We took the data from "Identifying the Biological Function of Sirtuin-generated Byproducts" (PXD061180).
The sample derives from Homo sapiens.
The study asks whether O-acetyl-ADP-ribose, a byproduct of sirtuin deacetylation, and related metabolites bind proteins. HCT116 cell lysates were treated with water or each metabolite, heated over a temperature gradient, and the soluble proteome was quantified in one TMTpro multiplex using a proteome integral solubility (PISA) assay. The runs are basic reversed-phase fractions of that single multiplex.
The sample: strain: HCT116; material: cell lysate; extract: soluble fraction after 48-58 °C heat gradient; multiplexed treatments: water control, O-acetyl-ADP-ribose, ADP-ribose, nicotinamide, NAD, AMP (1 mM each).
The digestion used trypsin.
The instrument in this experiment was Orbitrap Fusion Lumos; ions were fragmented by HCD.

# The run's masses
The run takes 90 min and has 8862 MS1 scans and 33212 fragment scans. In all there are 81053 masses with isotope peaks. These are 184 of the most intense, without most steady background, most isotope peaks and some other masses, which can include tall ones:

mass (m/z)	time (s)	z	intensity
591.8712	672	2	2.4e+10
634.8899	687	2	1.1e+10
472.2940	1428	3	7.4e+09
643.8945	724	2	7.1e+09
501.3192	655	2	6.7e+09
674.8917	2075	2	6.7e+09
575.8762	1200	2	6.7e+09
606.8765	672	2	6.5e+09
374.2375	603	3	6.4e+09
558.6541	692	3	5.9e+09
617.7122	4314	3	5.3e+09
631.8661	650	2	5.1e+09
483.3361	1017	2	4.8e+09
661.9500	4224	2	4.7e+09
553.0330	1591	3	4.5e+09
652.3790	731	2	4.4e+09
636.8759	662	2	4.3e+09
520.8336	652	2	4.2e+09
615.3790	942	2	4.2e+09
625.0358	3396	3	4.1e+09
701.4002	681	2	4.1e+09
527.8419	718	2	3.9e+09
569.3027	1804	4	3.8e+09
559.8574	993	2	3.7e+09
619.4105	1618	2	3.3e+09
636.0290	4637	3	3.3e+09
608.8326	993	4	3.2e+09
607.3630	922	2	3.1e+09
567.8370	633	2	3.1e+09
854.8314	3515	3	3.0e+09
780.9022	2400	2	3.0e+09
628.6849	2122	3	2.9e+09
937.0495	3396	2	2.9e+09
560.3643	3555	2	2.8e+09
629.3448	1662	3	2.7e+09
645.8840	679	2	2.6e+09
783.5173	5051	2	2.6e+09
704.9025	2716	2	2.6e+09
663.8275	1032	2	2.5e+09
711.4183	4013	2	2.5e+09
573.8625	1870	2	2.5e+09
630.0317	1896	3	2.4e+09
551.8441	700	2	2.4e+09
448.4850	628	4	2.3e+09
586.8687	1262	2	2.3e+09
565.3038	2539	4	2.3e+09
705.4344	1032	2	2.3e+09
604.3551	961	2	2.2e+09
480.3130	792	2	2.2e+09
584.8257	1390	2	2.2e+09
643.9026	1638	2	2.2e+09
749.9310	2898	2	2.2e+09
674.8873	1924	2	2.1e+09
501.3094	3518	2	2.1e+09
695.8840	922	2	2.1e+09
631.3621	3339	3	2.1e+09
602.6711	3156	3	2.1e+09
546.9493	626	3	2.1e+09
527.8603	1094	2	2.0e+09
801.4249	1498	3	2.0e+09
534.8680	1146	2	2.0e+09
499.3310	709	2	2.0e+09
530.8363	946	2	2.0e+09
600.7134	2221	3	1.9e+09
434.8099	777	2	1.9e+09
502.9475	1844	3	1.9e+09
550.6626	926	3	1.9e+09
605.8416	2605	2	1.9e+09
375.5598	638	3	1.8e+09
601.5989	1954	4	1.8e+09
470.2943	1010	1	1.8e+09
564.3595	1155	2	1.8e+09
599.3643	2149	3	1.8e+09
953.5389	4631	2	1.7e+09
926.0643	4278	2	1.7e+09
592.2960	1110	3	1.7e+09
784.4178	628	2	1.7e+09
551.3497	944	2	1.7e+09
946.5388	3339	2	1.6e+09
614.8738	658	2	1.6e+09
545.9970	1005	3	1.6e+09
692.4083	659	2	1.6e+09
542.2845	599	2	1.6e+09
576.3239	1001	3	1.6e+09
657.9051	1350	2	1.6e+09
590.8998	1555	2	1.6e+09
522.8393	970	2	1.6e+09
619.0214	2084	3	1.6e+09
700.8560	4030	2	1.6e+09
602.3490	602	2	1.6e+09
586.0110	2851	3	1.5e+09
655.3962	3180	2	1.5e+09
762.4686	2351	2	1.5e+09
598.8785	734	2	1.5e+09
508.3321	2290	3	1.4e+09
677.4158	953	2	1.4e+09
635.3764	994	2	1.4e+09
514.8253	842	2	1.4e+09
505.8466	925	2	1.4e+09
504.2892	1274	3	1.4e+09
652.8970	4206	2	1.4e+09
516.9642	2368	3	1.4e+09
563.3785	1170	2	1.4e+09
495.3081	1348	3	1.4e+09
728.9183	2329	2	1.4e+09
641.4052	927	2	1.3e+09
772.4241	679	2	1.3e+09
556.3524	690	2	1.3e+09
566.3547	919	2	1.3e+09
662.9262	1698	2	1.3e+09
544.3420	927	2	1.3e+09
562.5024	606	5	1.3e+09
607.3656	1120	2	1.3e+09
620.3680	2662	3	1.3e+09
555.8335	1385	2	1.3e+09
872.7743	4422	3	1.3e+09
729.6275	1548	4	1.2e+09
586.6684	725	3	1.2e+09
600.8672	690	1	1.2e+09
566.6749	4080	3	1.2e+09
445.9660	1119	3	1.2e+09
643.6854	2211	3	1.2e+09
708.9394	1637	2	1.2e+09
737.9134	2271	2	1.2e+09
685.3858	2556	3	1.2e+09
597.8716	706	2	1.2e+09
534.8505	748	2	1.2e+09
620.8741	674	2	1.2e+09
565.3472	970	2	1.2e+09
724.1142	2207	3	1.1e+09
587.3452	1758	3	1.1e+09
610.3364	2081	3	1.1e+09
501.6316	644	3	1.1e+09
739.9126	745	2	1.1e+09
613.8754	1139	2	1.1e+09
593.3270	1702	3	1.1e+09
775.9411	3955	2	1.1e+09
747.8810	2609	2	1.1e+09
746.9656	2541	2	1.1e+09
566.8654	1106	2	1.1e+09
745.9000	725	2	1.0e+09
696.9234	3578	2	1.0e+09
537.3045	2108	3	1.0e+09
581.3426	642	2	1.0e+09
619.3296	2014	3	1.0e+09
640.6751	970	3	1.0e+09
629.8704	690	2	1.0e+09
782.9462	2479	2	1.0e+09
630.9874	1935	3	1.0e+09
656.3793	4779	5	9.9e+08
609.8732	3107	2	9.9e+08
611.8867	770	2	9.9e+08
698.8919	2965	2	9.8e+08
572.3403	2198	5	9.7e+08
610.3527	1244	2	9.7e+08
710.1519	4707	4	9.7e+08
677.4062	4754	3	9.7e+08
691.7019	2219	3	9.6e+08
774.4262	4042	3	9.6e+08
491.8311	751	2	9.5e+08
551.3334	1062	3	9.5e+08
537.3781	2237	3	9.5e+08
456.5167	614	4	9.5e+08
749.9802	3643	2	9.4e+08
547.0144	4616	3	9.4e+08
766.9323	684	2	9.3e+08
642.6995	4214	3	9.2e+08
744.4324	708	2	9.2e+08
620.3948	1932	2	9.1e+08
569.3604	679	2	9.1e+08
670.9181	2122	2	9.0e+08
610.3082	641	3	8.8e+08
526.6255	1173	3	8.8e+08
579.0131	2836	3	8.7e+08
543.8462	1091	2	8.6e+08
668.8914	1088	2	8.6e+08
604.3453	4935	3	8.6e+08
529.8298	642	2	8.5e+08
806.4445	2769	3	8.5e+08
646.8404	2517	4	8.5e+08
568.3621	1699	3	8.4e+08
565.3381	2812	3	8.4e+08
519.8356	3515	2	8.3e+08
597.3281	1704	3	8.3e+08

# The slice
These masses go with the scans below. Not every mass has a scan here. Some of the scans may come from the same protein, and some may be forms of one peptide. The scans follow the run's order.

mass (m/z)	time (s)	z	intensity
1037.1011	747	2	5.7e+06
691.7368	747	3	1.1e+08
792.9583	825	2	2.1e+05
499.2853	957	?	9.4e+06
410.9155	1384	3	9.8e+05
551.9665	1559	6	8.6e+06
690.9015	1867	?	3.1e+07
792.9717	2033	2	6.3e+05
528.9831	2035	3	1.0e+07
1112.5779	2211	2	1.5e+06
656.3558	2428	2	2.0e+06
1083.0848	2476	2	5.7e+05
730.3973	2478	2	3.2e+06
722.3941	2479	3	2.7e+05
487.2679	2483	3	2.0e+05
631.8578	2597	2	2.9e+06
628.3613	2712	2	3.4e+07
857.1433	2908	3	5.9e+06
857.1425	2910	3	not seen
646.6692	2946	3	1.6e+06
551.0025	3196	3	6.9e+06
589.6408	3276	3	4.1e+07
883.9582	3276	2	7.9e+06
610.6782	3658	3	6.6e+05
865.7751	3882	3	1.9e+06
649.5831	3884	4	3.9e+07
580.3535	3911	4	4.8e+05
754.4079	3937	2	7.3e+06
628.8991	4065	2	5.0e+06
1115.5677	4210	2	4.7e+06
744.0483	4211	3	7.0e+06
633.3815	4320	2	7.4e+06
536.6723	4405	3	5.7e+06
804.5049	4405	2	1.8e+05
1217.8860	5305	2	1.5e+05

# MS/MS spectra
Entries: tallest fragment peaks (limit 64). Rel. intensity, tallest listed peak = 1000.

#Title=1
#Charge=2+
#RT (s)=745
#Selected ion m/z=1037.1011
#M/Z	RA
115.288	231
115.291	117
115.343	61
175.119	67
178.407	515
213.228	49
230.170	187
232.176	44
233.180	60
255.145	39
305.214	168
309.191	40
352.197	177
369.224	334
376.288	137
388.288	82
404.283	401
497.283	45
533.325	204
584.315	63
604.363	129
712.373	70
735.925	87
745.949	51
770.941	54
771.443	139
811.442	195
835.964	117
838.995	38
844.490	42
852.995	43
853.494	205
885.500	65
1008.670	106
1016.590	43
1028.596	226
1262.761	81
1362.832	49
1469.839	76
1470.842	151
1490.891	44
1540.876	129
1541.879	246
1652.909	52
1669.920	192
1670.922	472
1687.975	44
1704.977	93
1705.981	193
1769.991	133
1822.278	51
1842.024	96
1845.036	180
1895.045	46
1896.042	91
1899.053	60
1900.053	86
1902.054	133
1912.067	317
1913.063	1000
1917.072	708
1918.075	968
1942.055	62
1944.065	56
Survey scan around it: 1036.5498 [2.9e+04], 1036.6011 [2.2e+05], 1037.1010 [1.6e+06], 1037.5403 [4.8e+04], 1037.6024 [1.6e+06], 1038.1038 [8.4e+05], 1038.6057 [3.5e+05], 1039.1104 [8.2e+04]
Fragment annotation: 175.119 y1, 369.224 y3, 497.283 y4, 584.315 y5, 712.373 y6, 811.442 y7, 1469.839 y10, 1540.876 y11, 770.941 y11²⁺, 1669.920 y12, 404.283 b1, 533.325 b2, 604.363 b3, 1262.761 b6, 1704.977 b10, 852.995 b10²⁺, 255.145 y2-NH3, 352.197 y3-NH3, 376.288 a1, 1028.596 parent-NH3²⁺, 305.214 cleaved tag
Top candidate: [TMTpro]-VEAK[TMTpro]PEVQSQPPR
Probability correct: 0.99
Competing matches: none

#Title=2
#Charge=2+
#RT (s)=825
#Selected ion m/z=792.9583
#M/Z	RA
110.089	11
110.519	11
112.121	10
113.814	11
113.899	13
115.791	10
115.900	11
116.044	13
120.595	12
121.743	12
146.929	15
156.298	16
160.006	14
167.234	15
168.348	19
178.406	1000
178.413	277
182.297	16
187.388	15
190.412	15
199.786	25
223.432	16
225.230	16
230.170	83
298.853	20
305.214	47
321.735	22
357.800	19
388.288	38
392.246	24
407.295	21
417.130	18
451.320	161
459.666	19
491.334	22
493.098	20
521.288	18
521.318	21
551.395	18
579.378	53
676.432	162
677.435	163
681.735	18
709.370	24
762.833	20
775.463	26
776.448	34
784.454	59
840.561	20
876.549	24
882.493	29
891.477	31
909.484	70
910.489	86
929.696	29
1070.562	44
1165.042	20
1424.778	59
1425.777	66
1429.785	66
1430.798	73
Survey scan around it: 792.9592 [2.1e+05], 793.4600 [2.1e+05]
Fragment annotation: 451.320 y1, 579.378 y2, 676.432 y3, 876.549 y5, 392.246 b1, 521.288 b2, 709.370 b4, 909.484 b6, 891.477 b6-H2O, 305.214 cleaved tag
Top candidate: [TMTpro]-SETSSLPQK[TMTpro]
Probability correct: 0.98
Competing matches: none

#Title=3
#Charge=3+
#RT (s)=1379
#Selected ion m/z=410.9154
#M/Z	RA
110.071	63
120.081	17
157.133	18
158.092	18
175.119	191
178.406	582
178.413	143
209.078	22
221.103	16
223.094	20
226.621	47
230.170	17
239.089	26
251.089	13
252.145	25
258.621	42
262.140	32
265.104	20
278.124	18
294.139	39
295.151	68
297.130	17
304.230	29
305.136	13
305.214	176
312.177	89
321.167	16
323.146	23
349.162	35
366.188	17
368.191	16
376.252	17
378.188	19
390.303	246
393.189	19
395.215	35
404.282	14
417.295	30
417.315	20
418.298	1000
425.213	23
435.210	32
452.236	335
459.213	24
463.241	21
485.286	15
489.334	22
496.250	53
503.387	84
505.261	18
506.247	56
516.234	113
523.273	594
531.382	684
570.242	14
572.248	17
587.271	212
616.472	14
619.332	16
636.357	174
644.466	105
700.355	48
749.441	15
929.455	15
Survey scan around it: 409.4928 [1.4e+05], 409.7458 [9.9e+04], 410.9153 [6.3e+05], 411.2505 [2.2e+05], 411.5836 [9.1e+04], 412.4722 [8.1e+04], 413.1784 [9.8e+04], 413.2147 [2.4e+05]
Fragment annotation: 175.119 y1, 312.177 y2, 459.213 y3, 516.234 y4, 258.621 y4²⁺, 587.271 y5, 294.139 y5²⁺, 700.355 y6, 418.298 b1, 531.382 b2, 644.466 b3, 158.092 y1-NH3, 295.151 y2-NH3, 395.215 y3-CH4SO, 452.236 y4-CH4SO, 226.621 y4-CH4SO²⁺, 523.273 y5-CH4SO, 570.242 y5-NH3, 262.140 y5-CH4SO²⁺, 636.357 y6-CH4SO, 749.441 y7-CH4SO, 390.303 a1, 503.387 a2, 616.472 a3, 110.071 Imm-H, 305.214 cleaved tag
Top candidate: [TMTpro]-LLLAGM[Oxidation]HR
Probability correct: 0.99
Competing matches: none

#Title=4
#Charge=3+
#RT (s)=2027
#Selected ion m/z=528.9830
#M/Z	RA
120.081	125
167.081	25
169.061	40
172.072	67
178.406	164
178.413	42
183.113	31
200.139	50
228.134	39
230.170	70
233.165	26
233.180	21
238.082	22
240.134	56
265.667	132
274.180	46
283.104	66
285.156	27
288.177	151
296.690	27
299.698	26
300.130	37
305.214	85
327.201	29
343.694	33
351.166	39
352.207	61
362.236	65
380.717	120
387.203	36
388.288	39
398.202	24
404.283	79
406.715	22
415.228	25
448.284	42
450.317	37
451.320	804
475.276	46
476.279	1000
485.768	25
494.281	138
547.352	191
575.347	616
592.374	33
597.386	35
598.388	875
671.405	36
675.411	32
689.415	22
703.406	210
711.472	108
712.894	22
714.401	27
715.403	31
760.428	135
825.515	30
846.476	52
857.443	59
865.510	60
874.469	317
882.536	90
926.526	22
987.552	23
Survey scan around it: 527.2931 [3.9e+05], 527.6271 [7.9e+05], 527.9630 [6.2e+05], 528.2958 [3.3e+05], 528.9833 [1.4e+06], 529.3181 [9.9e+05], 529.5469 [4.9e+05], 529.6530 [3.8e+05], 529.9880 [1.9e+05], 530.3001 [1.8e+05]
Fragment annotation: 451.320 y1, 598.388 y2, 299.698 y2²⁺, 711.472 y3, 825.515 y4, 882.536 y5, 362.236 b1, 476.279 b2, 575.347 b3, 703.406 b4, 760.428 b5, 874.469 b6, 987.552 b7, 865.510 y5-NH3, 857.443 b6-NH3, 448.284 a2, 547.352 a3, 675.411 a4, 846.476 a6, 172.072 GN internal, 200.139 VQ-CO internal, 228.134 VQ internal, 285.156 VQG internal, 300.130 QGN internal, 120.081 Imm-F, 305.214 cleaved tag
Top candidate: [TMTpro]-GNVQGNLFK[TMTpro]
Probability correct: 0.99
Competing matches: none

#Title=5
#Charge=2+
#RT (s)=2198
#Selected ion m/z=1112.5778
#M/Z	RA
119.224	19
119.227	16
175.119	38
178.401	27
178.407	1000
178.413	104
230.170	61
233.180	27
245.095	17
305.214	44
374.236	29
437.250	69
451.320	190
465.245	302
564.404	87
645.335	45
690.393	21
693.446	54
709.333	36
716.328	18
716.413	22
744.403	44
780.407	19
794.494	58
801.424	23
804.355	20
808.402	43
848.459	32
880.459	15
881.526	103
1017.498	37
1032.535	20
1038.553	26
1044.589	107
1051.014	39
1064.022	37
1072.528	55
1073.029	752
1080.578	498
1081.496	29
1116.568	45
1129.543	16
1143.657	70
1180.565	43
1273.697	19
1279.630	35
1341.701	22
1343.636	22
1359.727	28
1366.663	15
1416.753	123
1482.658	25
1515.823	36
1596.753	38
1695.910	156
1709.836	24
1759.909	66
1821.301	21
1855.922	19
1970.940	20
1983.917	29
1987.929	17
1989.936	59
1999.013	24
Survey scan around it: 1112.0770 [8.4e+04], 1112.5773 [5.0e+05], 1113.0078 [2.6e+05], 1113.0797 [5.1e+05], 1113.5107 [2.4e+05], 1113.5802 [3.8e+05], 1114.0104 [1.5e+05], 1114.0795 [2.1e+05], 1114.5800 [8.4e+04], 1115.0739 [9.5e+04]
Fragment annotation: 451.320 y1, 564.404 y2, 693.446 y3, 794.494 y4, 881.526 y5, 1044.589 y6, 1143.657 y7, 1359.727 y9, 1416.753 y10, 1515.823 y11, 1759.909 y13, 880.459 y13²⁺, 465.245 b1, 709.333 b3, 808.402 b4, 1081.496 b7, 1180.565 b8, 1343.636 b9, 1695.910 y13-CH4SO, 848.459 y13-CH4SO²⁺, 645.335 b3-CH4SO, 744.403 b4-CH4SO, 801.424 b5-CH4SO, 1017.498 b7-CH4SO, 1116.568 b8-CH4SO, 1279.630 b9-CH4SO, 1366.663 b10-CH4SO, 1596.753 b12-CH4SO, 1709.836 b13-CH4SO, 437.250 a1, 780.407 a4, 1080.578 parent-CH4SO²⁺, 305.214 cleaved tag
Top candidate: [TMTpro]-C[Carbamidomethyl]PM[Oxidation]VGSEVYSTEIK[TMTpro]
Probability correct: 0.95
Competing matches: none

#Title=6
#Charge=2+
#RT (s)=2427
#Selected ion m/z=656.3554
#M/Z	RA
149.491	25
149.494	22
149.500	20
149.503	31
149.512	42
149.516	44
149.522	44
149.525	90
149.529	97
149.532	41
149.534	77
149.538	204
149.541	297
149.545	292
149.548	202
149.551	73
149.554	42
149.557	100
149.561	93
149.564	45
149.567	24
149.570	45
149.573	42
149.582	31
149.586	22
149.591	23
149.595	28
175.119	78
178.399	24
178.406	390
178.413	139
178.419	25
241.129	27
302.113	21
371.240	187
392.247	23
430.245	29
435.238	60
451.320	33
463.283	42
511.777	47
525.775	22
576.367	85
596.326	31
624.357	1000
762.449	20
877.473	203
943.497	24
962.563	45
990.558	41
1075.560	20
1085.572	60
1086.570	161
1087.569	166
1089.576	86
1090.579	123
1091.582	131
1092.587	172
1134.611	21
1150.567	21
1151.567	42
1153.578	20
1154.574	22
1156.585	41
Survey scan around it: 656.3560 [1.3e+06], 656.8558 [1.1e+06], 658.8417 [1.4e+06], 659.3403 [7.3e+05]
Fragment annotation: 175.119 y1, 435.238 y3, 392.247 b1, 463.283 b2, 576.367 b3, 762.449 b4, 877.473 b5, 990.558 b6, 371.240 y3-CH4SO, 962.563 a6, 624.357 parent-CH4SO²⁺
Top candidate: [TMTpro]-SALWDIM[Oxidation]R
Probability correct: 0.90
Competing matches: none

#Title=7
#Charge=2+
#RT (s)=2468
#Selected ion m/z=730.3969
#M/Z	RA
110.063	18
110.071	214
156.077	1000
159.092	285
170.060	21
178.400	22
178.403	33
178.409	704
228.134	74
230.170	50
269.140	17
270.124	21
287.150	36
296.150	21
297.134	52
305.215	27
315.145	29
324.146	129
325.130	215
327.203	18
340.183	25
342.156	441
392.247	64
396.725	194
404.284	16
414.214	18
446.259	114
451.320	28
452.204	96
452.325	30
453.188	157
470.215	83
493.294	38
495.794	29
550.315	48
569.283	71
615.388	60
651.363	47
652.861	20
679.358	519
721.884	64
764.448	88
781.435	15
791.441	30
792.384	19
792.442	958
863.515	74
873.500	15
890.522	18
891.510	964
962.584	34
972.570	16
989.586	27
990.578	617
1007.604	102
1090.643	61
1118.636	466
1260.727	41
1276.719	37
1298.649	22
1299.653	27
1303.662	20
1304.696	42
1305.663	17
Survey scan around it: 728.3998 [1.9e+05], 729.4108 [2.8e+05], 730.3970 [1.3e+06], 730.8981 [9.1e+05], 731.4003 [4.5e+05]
Fragment annotation: 156.077 y1, 342.156 y2, 470.215 y3, 569.283 y4, 781.435 y6, 392.247 b1, 493.294 b2, 550.315 b3, 679.358 b4, 792.442 b5, 891.510 b6, 990.578 b7, 1118.636 b8, 324.146 y2-H2O, 452.204 y3-H2O, 453.188 y3-NH3, 873.500 b6-H2O, 972.570 b7-H2O, 651.363 a4, 764.448 a5, 863.515 a6, 962.584 a7, 1090.643 a8, 721.884 parent-NH3²⁺, 228.134 VQ internal, 287.150 QW-CO internal, 315.145 QW internal, 327.203 VVQ internal, 414.214 VQW internal, 110.071 Imm-H, 159.092 Imm-W, 305.215 cleaved tag
Top candidate: [TMTpro]-STGELVVQWH
Probability correct: 0.99
Competing matches: none

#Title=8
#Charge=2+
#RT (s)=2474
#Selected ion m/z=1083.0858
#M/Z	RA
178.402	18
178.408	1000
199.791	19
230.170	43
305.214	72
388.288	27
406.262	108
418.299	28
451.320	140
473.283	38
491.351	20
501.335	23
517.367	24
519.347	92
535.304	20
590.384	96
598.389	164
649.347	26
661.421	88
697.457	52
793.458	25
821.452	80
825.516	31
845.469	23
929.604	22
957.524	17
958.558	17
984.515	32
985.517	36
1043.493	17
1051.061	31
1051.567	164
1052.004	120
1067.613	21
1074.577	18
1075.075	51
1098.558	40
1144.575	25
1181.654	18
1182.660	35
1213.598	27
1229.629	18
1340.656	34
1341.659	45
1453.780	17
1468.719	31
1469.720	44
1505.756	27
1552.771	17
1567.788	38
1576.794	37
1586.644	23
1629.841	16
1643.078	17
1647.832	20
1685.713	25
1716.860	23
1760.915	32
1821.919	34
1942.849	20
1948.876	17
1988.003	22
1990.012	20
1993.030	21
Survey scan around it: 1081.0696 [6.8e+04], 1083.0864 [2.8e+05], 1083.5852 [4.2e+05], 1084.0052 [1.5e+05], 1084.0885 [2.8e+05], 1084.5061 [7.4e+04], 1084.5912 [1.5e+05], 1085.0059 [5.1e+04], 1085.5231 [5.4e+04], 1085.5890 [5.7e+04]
Fragment annotation: 451.320 y1, 598.389 y2, 697.457 y3, 825.516 y4, 1067.613 y6, 1181.654 y7, 406.262 b1, 519.347 b2, 590.384 b3, 661.421 b4, 821.452 b5, 984.515 b6, 1098.558 b7, 1340.656 b9, 1468.719 b10, 1567.788 b11, 501.335 b2-H2O, 491.351 a2, 793.458 a5, 1074.577 parent-NH3²⁺, 305.214 cleaved tag, 985.517 b6 iso1, 1341.659 b9 iso1, 1469.720 b10 iso1
Top candidate: [TMTpro]-TLAAC[Carbamidomethyl]YNNQQVFK[TMTpro]
Probability correct: 0.99
Competing matches: none

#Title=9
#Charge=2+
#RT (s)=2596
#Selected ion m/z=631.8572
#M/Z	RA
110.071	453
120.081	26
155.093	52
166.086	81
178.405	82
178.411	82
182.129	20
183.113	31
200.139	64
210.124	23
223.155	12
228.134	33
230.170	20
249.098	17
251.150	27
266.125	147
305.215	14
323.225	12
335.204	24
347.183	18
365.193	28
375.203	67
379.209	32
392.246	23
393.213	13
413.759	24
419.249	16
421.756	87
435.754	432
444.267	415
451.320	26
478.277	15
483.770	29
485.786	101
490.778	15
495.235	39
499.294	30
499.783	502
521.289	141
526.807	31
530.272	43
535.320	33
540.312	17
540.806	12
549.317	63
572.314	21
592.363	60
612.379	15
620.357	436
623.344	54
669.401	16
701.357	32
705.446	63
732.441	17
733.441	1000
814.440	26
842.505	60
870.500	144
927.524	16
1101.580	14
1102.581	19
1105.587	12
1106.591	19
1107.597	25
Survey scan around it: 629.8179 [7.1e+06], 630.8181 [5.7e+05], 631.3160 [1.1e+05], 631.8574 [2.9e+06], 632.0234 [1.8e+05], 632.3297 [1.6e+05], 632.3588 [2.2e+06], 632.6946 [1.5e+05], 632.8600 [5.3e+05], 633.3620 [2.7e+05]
Fragment annotation: 166.086 y1, 393.213 y3, 530.272 y4, 392.246 b1, 521.289 b2, 620.357 b3, 733.441 b4, 870.500 b5, 435.754 b5²⁺, 499.783 b6²⁺, 549.317 b7²⁺, 375.203 y3-H2O, 490.778 b6-H2O²⁺, 540.312 b7-H2O²⁺, 540.806 b7-NH3²⁺, 592.363 a3, 705.446 a4, 842.505 a5, 623.344 parent-NH3²⁺, 200.139 QV-CO internal, 223.155 LH-CO internal, 228.134 QV internal, 251.150 LH internal, 266.125 HQ internal, 365.193 HQV internal, 379.209 LHQ internal, 478.277 VLHQ internal, 110.071 Imm-H, 120.081 Imm-F, 305.215 cleaved tag
Top candidate: [TMTpro]-SEVLHQVF
Probability correct: 0.99
Competing matches: none

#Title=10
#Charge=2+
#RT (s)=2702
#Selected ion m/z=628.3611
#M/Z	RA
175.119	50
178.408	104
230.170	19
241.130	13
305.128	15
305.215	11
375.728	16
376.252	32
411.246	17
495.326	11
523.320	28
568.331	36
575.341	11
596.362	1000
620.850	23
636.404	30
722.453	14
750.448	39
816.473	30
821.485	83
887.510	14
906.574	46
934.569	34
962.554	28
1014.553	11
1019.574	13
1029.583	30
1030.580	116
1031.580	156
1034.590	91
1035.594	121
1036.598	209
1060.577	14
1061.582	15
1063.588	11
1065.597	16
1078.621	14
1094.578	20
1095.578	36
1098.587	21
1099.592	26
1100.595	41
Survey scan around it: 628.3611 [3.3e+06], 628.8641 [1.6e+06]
Fragment annotation: 175.119 y1, 376.252 b1, 523.320 b2, 636.404 b3, 750.448 b4, 821.485 b5, 934.569 b6, 305.128 y2-NH3, 816.473 y7-CH4SO, 1063.588 b7-H2O, 495.326 a2, 722.453 a4, 906.574 a6, 596.362 parent-CH4SO²⁺, 305.215 cleaved tag
Top candidate: [TMTpro]-AFLNAIM[Oxidation]R
Probability correct: 0.90
Competing matches: none

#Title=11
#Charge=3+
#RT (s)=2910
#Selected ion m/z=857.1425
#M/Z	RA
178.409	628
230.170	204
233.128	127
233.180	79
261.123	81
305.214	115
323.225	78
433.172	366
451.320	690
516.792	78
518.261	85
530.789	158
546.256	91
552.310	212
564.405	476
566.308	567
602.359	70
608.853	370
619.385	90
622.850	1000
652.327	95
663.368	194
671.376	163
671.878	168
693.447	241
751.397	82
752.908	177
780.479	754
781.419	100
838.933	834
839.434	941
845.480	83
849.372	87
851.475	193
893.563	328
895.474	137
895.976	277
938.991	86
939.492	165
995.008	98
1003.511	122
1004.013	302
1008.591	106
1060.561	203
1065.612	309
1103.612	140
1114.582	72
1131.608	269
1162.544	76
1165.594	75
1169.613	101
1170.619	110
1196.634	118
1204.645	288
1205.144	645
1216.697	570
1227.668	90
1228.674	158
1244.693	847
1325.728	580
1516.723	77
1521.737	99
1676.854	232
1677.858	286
Fragment annotation: 451.320 y1, 564.405 y2, 693.447 y3, 780.479 y4, 893.563 y5, 1008.591 y6, 1065.612 y7, 1228.674 y8, 1325.728 y9, 663.368 y9²⁺, 619.385 b3, 845.480 b5, 530.789 b7²⁺, 1131.608 b8, 566.308 b8²⁺, 1244.693 b9, 622.850 b9²⁺, 671.376 b10²⁺, 752.908 b11²⁺, 781.419 b12²⁺, 1676.854 b13, 838.933 b13²⁺, 895.474 b14²⁺, 938.991 b15²⁺, 1003.511 b16²⁺, 602.359 b3-NH3, 1114.582 b8-NH3, 1227.668 b9-NH3, 1103.612 a8, 1216.697 a9, 851.475 parent-NH3³⁺, 233.128 PY-CO internal, 261.123 PY internal, 433.172 PYGD internal, 546.256 PYGDI internal, 305.214 cleaved tag, 671.878 b10²⁺ iso1, 839.434 b13²⁺ iso1, 895.976 b14²⁺ iso1, 939.492 b15²⁺ iso1, 1677.858 b13 iso1
Top candidate: [TMTpro]-ASRPESQALPYGDISELK[TMTpro]
Probability correct: 0.99
Competing matches: none

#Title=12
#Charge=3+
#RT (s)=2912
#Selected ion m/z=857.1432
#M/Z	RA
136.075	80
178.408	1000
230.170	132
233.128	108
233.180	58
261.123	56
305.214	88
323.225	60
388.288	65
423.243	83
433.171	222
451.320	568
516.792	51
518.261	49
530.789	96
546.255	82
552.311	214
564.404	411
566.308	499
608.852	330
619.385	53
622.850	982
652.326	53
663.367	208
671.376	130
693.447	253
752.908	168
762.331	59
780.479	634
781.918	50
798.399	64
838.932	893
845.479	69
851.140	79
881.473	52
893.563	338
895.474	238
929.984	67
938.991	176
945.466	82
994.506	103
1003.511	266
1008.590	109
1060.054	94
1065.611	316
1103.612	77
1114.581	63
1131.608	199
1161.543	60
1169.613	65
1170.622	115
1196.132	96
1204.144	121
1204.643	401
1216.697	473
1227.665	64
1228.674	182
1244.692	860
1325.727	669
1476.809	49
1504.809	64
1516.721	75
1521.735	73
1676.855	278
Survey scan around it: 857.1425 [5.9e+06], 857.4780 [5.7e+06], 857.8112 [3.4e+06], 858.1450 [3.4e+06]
Same precursor as scan 11 and at about the same time. The peaks in common include that scan's y3, y4, y5, y6, y7, y8, y9 and y9²⁺.
Fragment annotation: 451.320 y1, 564.404 y2, 693.447 y3, 780.479 y4, 893.563 y5, 1008.590 y6, 1065.611 y7, 1228.674 y8, 1325.727 y9, 663.367 y9²⁺, 619.385 b3, 845.479 b5, 423.243 b5²⁺, 530.789 b7²⁺, 1131.608 b8, 566.308 b8²⁺, 1244.692 b9, 622.850 b9²⁺, 671.376 b10²⁺, 1504.809 b11, 752.908 b11²⁺, 1676.855 b13, 838.932 b13²⁺, 895.474 b14²⁺, 938.991 b15²⁺, 1003.511 b16²⁺, 1060.054 b17²⁺, 1114.581 b8-NH3, 1227.665 b9-NH3, 929.984 b15-H2O²⁺, 994.506 b16-H2O²⁺, 1103.612 a8, 1216.697 a9, 1476.809 a11, 851.140 parent-H2O³⁺, 233.128 PY-CO internal, 261.123 PY internal, 433.171 PYGD internal, 546.255 PYGDI internal, 136.075 Imm-Y, 305.214 cleaved tag
Top candidate: [TMTpro]-ASRPESQALPYGDISELK[TMTpro]
Probability correct: 0.99
Competing matches: none

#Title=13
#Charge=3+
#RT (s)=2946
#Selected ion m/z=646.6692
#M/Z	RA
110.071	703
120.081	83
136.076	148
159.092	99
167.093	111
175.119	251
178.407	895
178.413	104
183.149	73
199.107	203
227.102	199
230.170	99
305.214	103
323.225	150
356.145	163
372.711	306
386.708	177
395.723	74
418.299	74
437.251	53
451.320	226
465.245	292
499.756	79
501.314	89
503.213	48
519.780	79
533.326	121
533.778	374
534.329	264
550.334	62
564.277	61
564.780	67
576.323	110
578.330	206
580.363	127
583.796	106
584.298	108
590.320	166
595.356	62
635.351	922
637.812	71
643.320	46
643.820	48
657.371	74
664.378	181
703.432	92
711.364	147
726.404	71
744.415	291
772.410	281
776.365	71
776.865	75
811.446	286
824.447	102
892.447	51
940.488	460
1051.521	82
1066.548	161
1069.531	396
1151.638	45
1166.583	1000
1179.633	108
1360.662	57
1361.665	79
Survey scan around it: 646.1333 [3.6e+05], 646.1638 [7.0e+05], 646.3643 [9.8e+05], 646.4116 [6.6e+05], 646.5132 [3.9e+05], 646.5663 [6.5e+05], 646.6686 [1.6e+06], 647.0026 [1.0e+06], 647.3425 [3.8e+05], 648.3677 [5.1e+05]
Fragment annotation: 175.119 y1, 501.314 y4, 664.378 y5, 811.446 y6, 940.488 y7, 1069.531 y8, 1166.583 y9, 583.796 y9²⁺, 1360.662 y11, 465.245 b1, 578.330 b2, 635.351 b3, 772.410 b4, 386.708 b4²⁺, 499.756 b6²⁺, 564.277 b7²⁺, 637.812 b8²⁺, 776.365 b10²⁺, 1051.521 y8-H2O, 643.320 y10-H2O²⁺, 437.251 a1, 550.334 a2, 744.415 a4, 199.107 PE-CO internal, 227.102 PE internal, 356.145 PEE internal, 503.213 PEEF internal, 110.071 Imm-H, 120.081 Imm-F, 136.076 Imm-Y, 305.214 cleaved tag, 564.780 b7²⁺ iso1, 584.298 y9²⁺ iso1, 643.820 y10-H2O²⁺ iso1, 776.865 b10²⁺ iso1, 1361.665 y11 iso1
Top candidate: [TMTpro]-C[Carbamidomethyl]LGHPEEFYNLVR
Probability correct: 0.99
Competing matches: none

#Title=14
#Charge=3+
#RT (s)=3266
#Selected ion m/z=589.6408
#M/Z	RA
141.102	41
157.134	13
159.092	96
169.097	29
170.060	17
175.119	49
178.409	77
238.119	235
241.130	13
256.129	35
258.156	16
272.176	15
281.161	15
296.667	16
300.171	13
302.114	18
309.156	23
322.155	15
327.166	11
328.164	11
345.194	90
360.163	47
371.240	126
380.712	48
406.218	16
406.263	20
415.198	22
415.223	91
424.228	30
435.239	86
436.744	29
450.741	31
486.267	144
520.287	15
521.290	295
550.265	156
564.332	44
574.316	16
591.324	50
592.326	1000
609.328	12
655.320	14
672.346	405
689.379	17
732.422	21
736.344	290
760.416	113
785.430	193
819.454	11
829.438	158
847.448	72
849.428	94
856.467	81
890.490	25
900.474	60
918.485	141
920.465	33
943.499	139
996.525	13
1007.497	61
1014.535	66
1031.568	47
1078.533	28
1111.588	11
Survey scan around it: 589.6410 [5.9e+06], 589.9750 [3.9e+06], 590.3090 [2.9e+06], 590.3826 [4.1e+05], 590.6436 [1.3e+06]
Compared with scan 6, the neutral mass is about 455.20 Da heavier. Shared peaks include scan 6's y1 and y3. Moved by the same mass: that scan's b1 to 847.448 (b6 here), b2 to 918.485 (b7 here), b3 to 1031.568 (b8 here).
Fragment annotation: 175.119 y1, 322.155 y2, 435.239 y3, 550.265 y4, 736.344 y5, 849.428 y6, 920.465 y7, 1007.497 y8, 1078.533 y9, 406.263 b1, 521.290 b2, 592.326 b3, 689.379 b4, 760.416 b5, 847.448 b6, 918.485 b7, 1031.568 b8, 258.156 y2-CH4SO, 371.240 y3-CH4SO, 486.267 y4-CH4SO, 672.346 y5-CH4SO, 360.163 y5-NH3²⁺, 785.430 y6-CH4SO, 856.467 y7-CH4SO, 943.499 y8-CH4SO, 1014.535 y9-CH4SO, 1111.588 y10-CH4SO, 574.316 b3-H2O, 829.438 b6-H2O, 900.474 b7-H2O, 564.332 a3, 732.422 a5, 819.454 a6, 890.490 a7, 141.102 AP-CO internal, 169.097 AP internal, 238.119 PAS-H2O internal, 256.129 PAS internal, 272.176 LW-CO internal, 300.171 LW internal, 302.114 WD internal, 327.166 APAS internal, 415.198 LWD internal, 159.092 Imm-W
Top candidate: [TMTpro]-TDAPASALWDIM[Oxidation]R
Probability correct: 0.99
Competing matches: none

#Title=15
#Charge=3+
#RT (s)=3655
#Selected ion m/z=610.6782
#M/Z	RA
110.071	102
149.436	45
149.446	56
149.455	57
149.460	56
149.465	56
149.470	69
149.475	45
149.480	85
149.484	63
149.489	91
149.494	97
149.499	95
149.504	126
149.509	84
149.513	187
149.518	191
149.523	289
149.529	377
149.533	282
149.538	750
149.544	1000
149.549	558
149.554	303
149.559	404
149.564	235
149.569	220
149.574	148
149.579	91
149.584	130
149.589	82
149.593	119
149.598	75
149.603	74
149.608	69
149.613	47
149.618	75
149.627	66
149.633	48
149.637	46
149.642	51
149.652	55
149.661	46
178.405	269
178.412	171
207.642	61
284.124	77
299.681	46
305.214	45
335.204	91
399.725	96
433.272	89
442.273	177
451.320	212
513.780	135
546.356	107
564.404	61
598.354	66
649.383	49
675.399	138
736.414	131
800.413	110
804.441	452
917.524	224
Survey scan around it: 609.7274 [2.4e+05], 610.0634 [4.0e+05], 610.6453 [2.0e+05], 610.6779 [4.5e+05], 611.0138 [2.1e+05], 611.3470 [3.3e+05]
Fragment annotation: 451.320 y1, 598.354 y2, 299.681 y2²⁺, 800.413 y4, 433.272 b1, 546.356 b2, 675.399 b3, 804.441 b4, 917.524 b5, 649.383 y3-CH4SO, 736.414 y4-CH4SO, 305.214 cleaved tag
Top candidate: [TMTpro]-QLEELLSDM[Oxidation]K[TMTpro]
Probability correct: 0.90
Competing matches: none

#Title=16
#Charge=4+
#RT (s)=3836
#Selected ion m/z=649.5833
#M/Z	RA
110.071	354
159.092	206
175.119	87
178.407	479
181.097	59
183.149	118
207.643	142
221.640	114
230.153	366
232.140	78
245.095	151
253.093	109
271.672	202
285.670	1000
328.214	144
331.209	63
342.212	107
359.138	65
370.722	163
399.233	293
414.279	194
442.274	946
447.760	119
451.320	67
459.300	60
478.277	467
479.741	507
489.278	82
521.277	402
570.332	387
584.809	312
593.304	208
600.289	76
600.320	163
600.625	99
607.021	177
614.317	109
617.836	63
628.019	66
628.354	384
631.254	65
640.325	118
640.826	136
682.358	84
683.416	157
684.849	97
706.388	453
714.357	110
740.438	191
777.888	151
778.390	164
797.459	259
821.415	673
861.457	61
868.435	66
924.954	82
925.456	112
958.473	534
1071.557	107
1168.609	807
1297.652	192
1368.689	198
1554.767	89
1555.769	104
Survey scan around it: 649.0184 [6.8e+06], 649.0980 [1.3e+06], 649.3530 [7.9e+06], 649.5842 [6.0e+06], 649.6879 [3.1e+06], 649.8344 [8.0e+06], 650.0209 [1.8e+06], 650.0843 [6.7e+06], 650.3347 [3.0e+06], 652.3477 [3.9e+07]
Fragment annotation: 175.119 y1, 232.140 y2, 331.209 y3, 478.277 y4, 593.304 y5, 706.388 y6, 821.415 y7, 958.473 y8, 479.741 y8²⁺, 1071.557 y9, 1168.609 y10, 584.809 y10²⁺, 1297.652 y11, 1368.689 y12, 684.849 y12²⁺, 1554.767 y13, 777.888 y13²⁺, 600.289 y15³⁺, 442.274 b1, 221.640 b1²⁺, 570.332 b2, 285.670 b2²⁺, 683.416 b3, 342.212 b3²⁺, 740.438 b4, 370.722 b4²⁺, 797.459 b5, 399.233 b5²⁺, 447.760 b6²⁺, 521.277 b7²⁺, 614.317 b8²⁺, 714.357 b10²⁺, 640.325 y11-H2O²⁺, 640.826 b9-H2O²⁺, 414.279 a1, 245.095 PM[Oxidation] internal, 253.093 HD internal, 359.138 GGPM[Oxidation] internal, 631.254 PM[Oxidation]WAE internal, 110.071 Imm-H, 159.092 Imm-W, 600.625 y15³⁺ iso1, 778.390 y13²⁺ iso1, 1555.769 y13 iso1
Top candidate: [TMTpro]-HQLGGPM[Oxidation]WAEPIHDLDFVGR
Probability correct: 0.99
Competing matches: none

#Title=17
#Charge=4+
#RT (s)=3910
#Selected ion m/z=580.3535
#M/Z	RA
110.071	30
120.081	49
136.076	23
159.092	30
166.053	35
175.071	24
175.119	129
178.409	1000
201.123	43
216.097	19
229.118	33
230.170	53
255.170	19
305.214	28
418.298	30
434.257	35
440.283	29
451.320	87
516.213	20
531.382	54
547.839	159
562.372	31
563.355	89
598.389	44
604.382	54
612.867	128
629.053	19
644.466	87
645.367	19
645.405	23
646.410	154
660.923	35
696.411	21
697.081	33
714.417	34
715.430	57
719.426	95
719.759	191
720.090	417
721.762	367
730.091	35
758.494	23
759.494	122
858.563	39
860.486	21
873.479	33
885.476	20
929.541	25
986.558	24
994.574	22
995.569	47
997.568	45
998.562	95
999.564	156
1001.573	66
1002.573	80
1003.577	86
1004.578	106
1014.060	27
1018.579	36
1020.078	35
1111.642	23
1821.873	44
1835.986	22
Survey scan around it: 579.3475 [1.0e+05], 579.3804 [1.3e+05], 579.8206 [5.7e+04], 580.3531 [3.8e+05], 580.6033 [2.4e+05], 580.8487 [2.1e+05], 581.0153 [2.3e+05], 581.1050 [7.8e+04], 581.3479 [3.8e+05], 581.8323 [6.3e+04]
Fragment annotation: no ion series assigned
Top candidate: no peptide assigned

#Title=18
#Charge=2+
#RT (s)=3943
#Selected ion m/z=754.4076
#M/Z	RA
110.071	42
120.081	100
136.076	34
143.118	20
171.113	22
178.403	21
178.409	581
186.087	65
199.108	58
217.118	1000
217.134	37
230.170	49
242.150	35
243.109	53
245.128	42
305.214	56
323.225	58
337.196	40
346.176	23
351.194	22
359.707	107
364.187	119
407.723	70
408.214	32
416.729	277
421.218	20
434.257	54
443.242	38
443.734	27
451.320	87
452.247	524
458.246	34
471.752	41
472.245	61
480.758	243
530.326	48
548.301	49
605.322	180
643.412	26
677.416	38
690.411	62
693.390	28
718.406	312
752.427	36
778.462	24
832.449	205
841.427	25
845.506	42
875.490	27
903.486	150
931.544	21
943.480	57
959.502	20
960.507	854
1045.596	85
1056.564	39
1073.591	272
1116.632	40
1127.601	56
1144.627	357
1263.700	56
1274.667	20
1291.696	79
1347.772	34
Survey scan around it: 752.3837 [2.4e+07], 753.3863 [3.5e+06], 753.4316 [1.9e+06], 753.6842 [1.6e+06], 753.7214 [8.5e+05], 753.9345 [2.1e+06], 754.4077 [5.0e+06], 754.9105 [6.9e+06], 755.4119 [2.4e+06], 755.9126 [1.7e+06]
Fragment annotation: 217.118 y2, 364.187 y3, 434.257 b1, 548.301 b2, 605.322 b3, 718.406 b4, 832.449 b5, 903.486 b6, 960.507 b7, 1073.591 b8, 1144.627 b9, 1291.696 b10, 199.108 y2-H2O, 346.176 y3-H2O, 943.480 b7-NH3, 1056.564 b8-NH3, 1127.601 b9-NH3, 1274.667 b10-NH3, 690.411 a4, 875.490 a6, 1045.596 a8, 1116.632 a9, 1263.700 a10, 143.118 GL-CO internal, 171.113 GL internal, 186.087 NA internal, 217.134 FP-CO internal, 242.150 AGL internal, 243.109 NAG internal, 245.128 FP internal, 120.081 Imm-F, 305.214 cleaved tag
Top candidate: [TMTpro]-ENGLNAGLAFPT
Probability correct: 0.99
Competing matches: none

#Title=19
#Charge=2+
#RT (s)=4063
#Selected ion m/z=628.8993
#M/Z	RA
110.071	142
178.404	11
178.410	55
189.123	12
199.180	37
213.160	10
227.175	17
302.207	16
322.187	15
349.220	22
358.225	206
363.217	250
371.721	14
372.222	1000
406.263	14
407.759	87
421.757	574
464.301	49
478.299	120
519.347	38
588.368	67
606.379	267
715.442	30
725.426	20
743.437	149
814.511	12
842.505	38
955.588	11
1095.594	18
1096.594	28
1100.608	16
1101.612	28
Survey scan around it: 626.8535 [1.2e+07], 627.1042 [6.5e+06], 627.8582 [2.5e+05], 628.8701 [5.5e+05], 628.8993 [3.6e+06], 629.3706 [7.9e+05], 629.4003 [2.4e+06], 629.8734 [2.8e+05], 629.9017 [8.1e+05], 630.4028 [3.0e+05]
Fragment annotation: 189.123 y2, 302.207 y3, 406.263 b1, 519.347 b2, 606.379 b3, 743.437 b4, 372.222 b4²⁺, 842.505 b5, 421.757 b5²⁺, 955.588 b6, 478.299 b6²⁺, 588.368 b3-H2O, 725.426 b4-H2O, 363.217 b4-H2O²⁺, 715.442 a4, 814.511 a5, 199.180 II-CO internal, 213.160 VI internal, 227.175 II internal, 110.071 Imm-H
Top candidate: [TMTpro]-TISHVIIGL
Probability correct: 0.99
Competing matches: none

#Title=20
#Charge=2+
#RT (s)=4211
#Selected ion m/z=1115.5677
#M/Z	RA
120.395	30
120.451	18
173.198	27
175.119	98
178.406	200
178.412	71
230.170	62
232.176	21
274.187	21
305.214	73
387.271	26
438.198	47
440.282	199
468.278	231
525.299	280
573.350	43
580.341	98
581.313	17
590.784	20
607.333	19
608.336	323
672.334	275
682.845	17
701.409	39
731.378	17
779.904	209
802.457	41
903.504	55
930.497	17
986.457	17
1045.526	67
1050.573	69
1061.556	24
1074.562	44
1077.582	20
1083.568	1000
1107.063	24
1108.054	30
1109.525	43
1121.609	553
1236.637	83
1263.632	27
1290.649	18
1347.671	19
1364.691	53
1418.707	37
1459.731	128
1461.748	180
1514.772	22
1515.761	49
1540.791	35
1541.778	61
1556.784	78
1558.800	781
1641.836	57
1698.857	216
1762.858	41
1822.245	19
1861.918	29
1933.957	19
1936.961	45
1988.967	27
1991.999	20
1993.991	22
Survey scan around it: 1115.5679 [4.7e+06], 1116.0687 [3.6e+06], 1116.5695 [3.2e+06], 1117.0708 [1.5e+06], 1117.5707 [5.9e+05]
Fragment annotation: 175.119 y1, 274.187 y2, 387.271 y3, 573.350 y4, 701.409 y5, 802.457 y6, 903.504 y7, 1050.573 y8, 1121.609 y9, 1236.637 y10, 1364.691 y11, 682.845 y11²⁺, 1461.748 y12, 731.378 y12²⁺, 1558.800 y13, 779.904 y13²⁺, 1762.858 y15, 468.278 b1, 525.299 b2, 672.334 b3, 1109.525 b7, 1347.671 y11-NH3, 1540.791 y13-H2O, 1541.778 y13-NH3, 1641.836 y14-CH4SO, 1698.857 y15-CH4SO, 608.336 b3-CH4SO, 930.497 b6-CH4SO, 1045.526 b7-CH4SO, 1263.632 b9-CH4SO, 440.282 a1, 1083.568 parent-CH4SO²⁺, 1107.063 parent-NH3²⁺, 438.198 PPQD internal, 305.214 cleaved tag
Top candidate: [TMTpro]-YGM[Oxidation]PPQDAFTTQWLVR
Probability correct: 0.99
Competing matches: none

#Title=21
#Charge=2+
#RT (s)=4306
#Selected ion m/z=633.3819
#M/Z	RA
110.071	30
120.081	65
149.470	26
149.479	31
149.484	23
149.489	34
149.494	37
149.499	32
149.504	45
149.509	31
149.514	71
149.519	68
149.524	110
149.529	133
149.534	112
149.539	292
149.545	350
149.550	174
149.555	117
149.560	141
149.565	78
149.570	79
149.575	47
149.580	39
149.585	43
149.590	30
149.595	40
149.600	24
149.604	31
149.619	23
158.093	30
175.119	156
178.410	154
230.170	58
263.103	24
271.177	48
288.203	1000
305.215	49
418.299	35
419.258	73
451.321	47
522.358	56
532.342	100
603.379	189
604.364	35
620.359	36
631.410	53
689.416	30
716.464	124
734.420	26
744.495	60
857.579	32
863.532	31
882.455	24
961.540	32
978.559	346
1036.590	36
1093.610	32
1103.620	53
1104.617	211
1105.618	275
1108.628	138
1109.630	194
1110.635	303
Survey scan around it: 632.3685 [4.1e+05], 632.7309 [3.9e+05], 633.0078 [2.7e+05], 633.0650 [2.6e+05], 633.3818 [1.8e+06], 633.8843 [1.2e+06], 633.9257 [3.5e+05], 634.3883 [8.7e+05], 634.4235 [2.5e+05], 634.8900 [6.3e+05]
Fragment annotation: 175.119 y1, 288.203 y2, 734.420 y6, 419.258 b1, 532.342 b2, 603.379 b3, 716.464 b4, 863.532 b5, 978.559 b6, 158.093 y1-NH3, 271.177 y2-NH3, 961.540 b6-NH3, 120.081 Imm-F, 305.215 cleaved tag
Top candidate: [TMTpro]-NLAIFDLR
Probability correct: 0.99
Competing matches: none

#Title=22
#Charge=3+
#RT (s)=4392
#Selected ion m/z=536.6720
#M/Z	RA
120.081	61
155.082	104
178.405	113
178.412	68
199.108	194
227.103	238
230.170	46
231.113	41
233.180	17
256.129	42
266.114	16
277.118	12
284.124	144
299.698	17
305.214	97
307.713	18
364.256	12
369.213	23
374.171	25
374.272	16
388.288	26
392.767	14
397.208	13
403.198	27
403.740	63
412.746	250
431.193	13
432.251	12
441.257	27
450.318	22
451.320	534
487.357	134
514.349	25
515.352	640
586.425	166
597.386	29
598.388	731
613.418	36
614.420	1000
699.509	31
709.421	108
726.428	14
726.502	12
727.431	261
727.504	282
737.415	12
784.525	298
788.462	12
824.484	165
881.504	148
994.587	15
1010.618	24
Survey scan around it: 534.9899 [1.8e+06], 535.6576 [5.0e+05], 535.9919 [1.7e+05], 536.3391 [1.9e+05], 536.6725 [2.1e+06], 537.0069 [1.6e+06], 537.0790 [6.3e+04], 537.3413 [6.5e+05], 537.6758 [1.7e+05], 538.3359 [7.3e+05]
Fragment annotation: 451.320 y1, 598.388 y2, 299.698 y2²⁺, 727.431 y3, 824.484 y4, 412.746 y4²⁺, 881.504 y5, 441.257 y5²⁺, 994.587 y6, 515.352 b2, 614.420 b3, 727.504 b4, 784.525 b5, 1010.618 b7, 709.421 y3-H2O, 403.740 y4-H2O²⁺, 432.251 y5-H2O²⁺, 374.272 a1, 487.357 a2, 586.425 a3, 699.509 a4, 155.082 GP internal, 199.108 PE-CO internal, 227.103 PE internal, 266.114 GPE-H2O internal, 277.118 EF internal, 284.124 GPE internal, 374.171 PEF internal, 397.208 LGPE internal, 431.193 GPEF internal, 120.081 Imm-F, 305.214 cleaved tag
Top candidate: [TMTpro]-PLVLGPEFK[TMTpro]
Probability correct: 0.99
Competing matches: none

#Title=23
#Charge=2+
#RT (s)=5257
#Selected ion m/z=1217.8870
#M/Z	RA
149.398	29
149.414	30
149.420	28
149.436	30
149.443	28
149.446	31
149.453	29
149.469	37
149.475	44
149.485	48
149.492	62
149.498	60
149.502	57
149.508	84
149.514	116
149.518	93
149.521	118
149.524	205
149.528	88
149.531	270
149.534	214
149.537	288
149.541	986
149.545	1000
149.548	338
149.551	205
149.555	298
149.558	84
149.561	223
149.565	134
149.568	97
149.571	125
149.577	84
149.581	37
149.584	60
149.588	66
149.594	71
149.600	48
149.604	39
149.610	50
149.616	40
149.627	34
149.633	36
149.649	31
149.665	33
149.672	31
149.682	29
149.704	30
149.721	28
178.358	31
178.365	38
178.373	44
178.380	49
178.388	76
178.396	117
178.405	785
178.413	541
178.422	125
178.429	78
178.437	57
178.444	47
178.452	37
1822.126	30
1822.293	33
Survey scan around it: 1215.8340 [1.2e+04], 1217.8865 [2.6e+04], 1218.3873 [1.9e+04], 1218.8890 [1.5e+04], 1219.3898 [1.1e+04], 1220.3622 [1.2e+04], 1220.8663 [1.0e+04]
Fragment annotation: no ion series assigned
Top candidate: not identified

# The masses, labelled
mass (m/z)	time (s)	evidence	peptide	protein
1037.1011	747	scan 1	[TMTpro]-VEAK[TMTpro]PEVQSQPPR	G3BP2
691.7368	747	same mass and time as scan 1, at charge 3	[TMTpro]-VEAK[TMTpro]PEVQSQPPR	G3BP2
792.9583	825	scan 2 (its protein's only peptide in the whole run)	[TMTpro]-SETSSLPQK[TMTpro]	CFAP36 (rests on one peptide)
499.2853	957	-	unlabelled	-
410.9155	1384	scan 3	[TMTpro]-LLLAGM[Oxidation]HR	MIOS
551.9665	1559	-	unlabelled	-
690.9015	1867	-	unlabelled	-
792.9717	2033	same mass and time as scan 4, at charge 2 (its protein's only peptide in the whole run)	[TMTpro]-GNVQGNLFK[TMTpro]	PLEK2 (rests on one peptide)
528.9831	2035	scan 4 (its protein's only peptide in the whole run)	[TMTpro]-GNVQGNLFK[TMTpro]	PLEK2 (rests on one peptide)
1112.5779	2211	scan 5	[TMTpro]-C[Carbamidomethyl]PM[Oxidation]VGSEVYSTEIK[TMTpro]	RUVBL1
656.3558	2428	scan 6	[TMTpro]-SALWDIM[Oxidation]R	TRMT1
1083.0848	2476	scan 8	[TMTpro]-TLAAC[Carbamidomethyl]YNNQQVFK[TMTpro]	FDFT1
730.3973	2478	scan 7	[TMTpro]-STGELVVQWH	MRPL30
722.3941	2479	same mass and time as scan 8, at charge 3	[TMTpro]-TLAAC[Carbamidomethyl]YNNQQVFK[TMTpro]	FDFT1
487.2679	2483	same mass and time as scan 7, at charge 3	[TMTpro]-STGELVVQWH	MRPL30
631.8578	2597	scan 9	[TMTpro]-SEVLHQVF	GALNT7
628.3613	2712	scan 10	[TMTpro]-AFLNAIM[Oxidation]R	CHD4 (or a close relative)
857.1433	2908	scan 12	[TMTpro]-ASRPESQALPYGDISELK[TMTpro]	GALNT7
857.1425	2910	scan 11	[TMTpro]-ASRPESQALPYGDISELK[TMTpro]	GALNT7
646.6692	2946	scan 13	[TMTpro]-C[Carbamidomethyl]LGHPEEFYNLVR	FDFT1
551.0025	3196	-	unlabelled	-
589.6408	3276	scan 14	[TMTpro]-TDAPASALWDIM[Oxidation]R	TRMT1
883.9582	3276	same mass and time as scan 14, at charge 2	[TMTpro]-TDAPASALWDIM[Oxidation]R	TRMT1
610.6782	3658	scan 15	[TMTpro]-QLEELLSDM[Oxidation]K[TMTpro]	CHD4 (or a close relative)
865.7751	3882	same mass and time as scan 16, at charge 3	[TMTpro]-HQLGGPM[Oxidation]WAEPIHDLDFVGR	TRMT1
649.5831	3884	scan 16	[TMTpro]-HQLGGPM[Oxidation]WAEPIHDLDFVGR	TRMT1
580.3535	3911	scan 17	unlabelled	-
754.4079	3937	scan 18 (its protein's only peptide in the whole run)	[TMTpro]-ENGLNAGLAFPT	METAP2 (rests on one peptide)
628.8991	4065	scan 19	[TMTpro]-TISHVIIGL	RUVBL1
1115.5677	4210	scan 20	[TMTpro]-YGM[Oxidation]PPQDAFTTQWLVR	CHD4
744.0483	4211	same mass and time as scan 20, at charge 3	[TMTpro]-YGM[Oxidation]PPQDAFTTQWLVR	CHD4
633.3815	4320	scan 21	[TMTpro]-NLAIFDLR	MIOS
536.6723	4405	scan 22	[TMTpro]-PLVLGPEFK[TMTpro]	GALNT7
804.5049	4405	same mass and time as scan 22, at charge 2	[TMTpro]-PLVLGPEFK[TMTpro]	GALNT7
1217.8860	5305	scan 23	unlabelled	-

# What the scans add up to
- Scans 3 and 21: 2 peptides of GATOR2 complex protein MIOS (MIOS, Q9NXC5). These scans cover residues 199-214 of its 875 residues.
- Scans 5 and 19: 2 peptides of RuvB-like 1 (RUVBL1, Q9Y265). These scans cover residues 94-107 and 153-161 of its 456 residues.
- Scans 6, 14 and 16: 3 peptides of tRNA (guanine(26)-N(2))-dimethyltransferase (TRMT1, Q9NXH9). These scans cover residues 391-410 and 488-500 of its 659 residues.
- Scans 8 and 13: 2 peptides of Squalene synthase (FDFT1, P37268). These scans cover residues 6-18 and 299-311 of its 417 residues.
- Scans 9, 11, 12 and 22: 3 peptides of N-acetylgalactosaminyltransferase 7 (GALNT7, Q86SF2). These scans cover residues 155-163, 482-499 and 629-636 of its 657 residues.
- Scans 10, 15 and 20: 3 peptides of Chromodomain-helicase-DNA-binding protein 4 (CHD4, Q14839). These scans cover residues 1423-1446 and 1856-1865 of its 1912 residues. 2 of the peptides could also come from a close relative.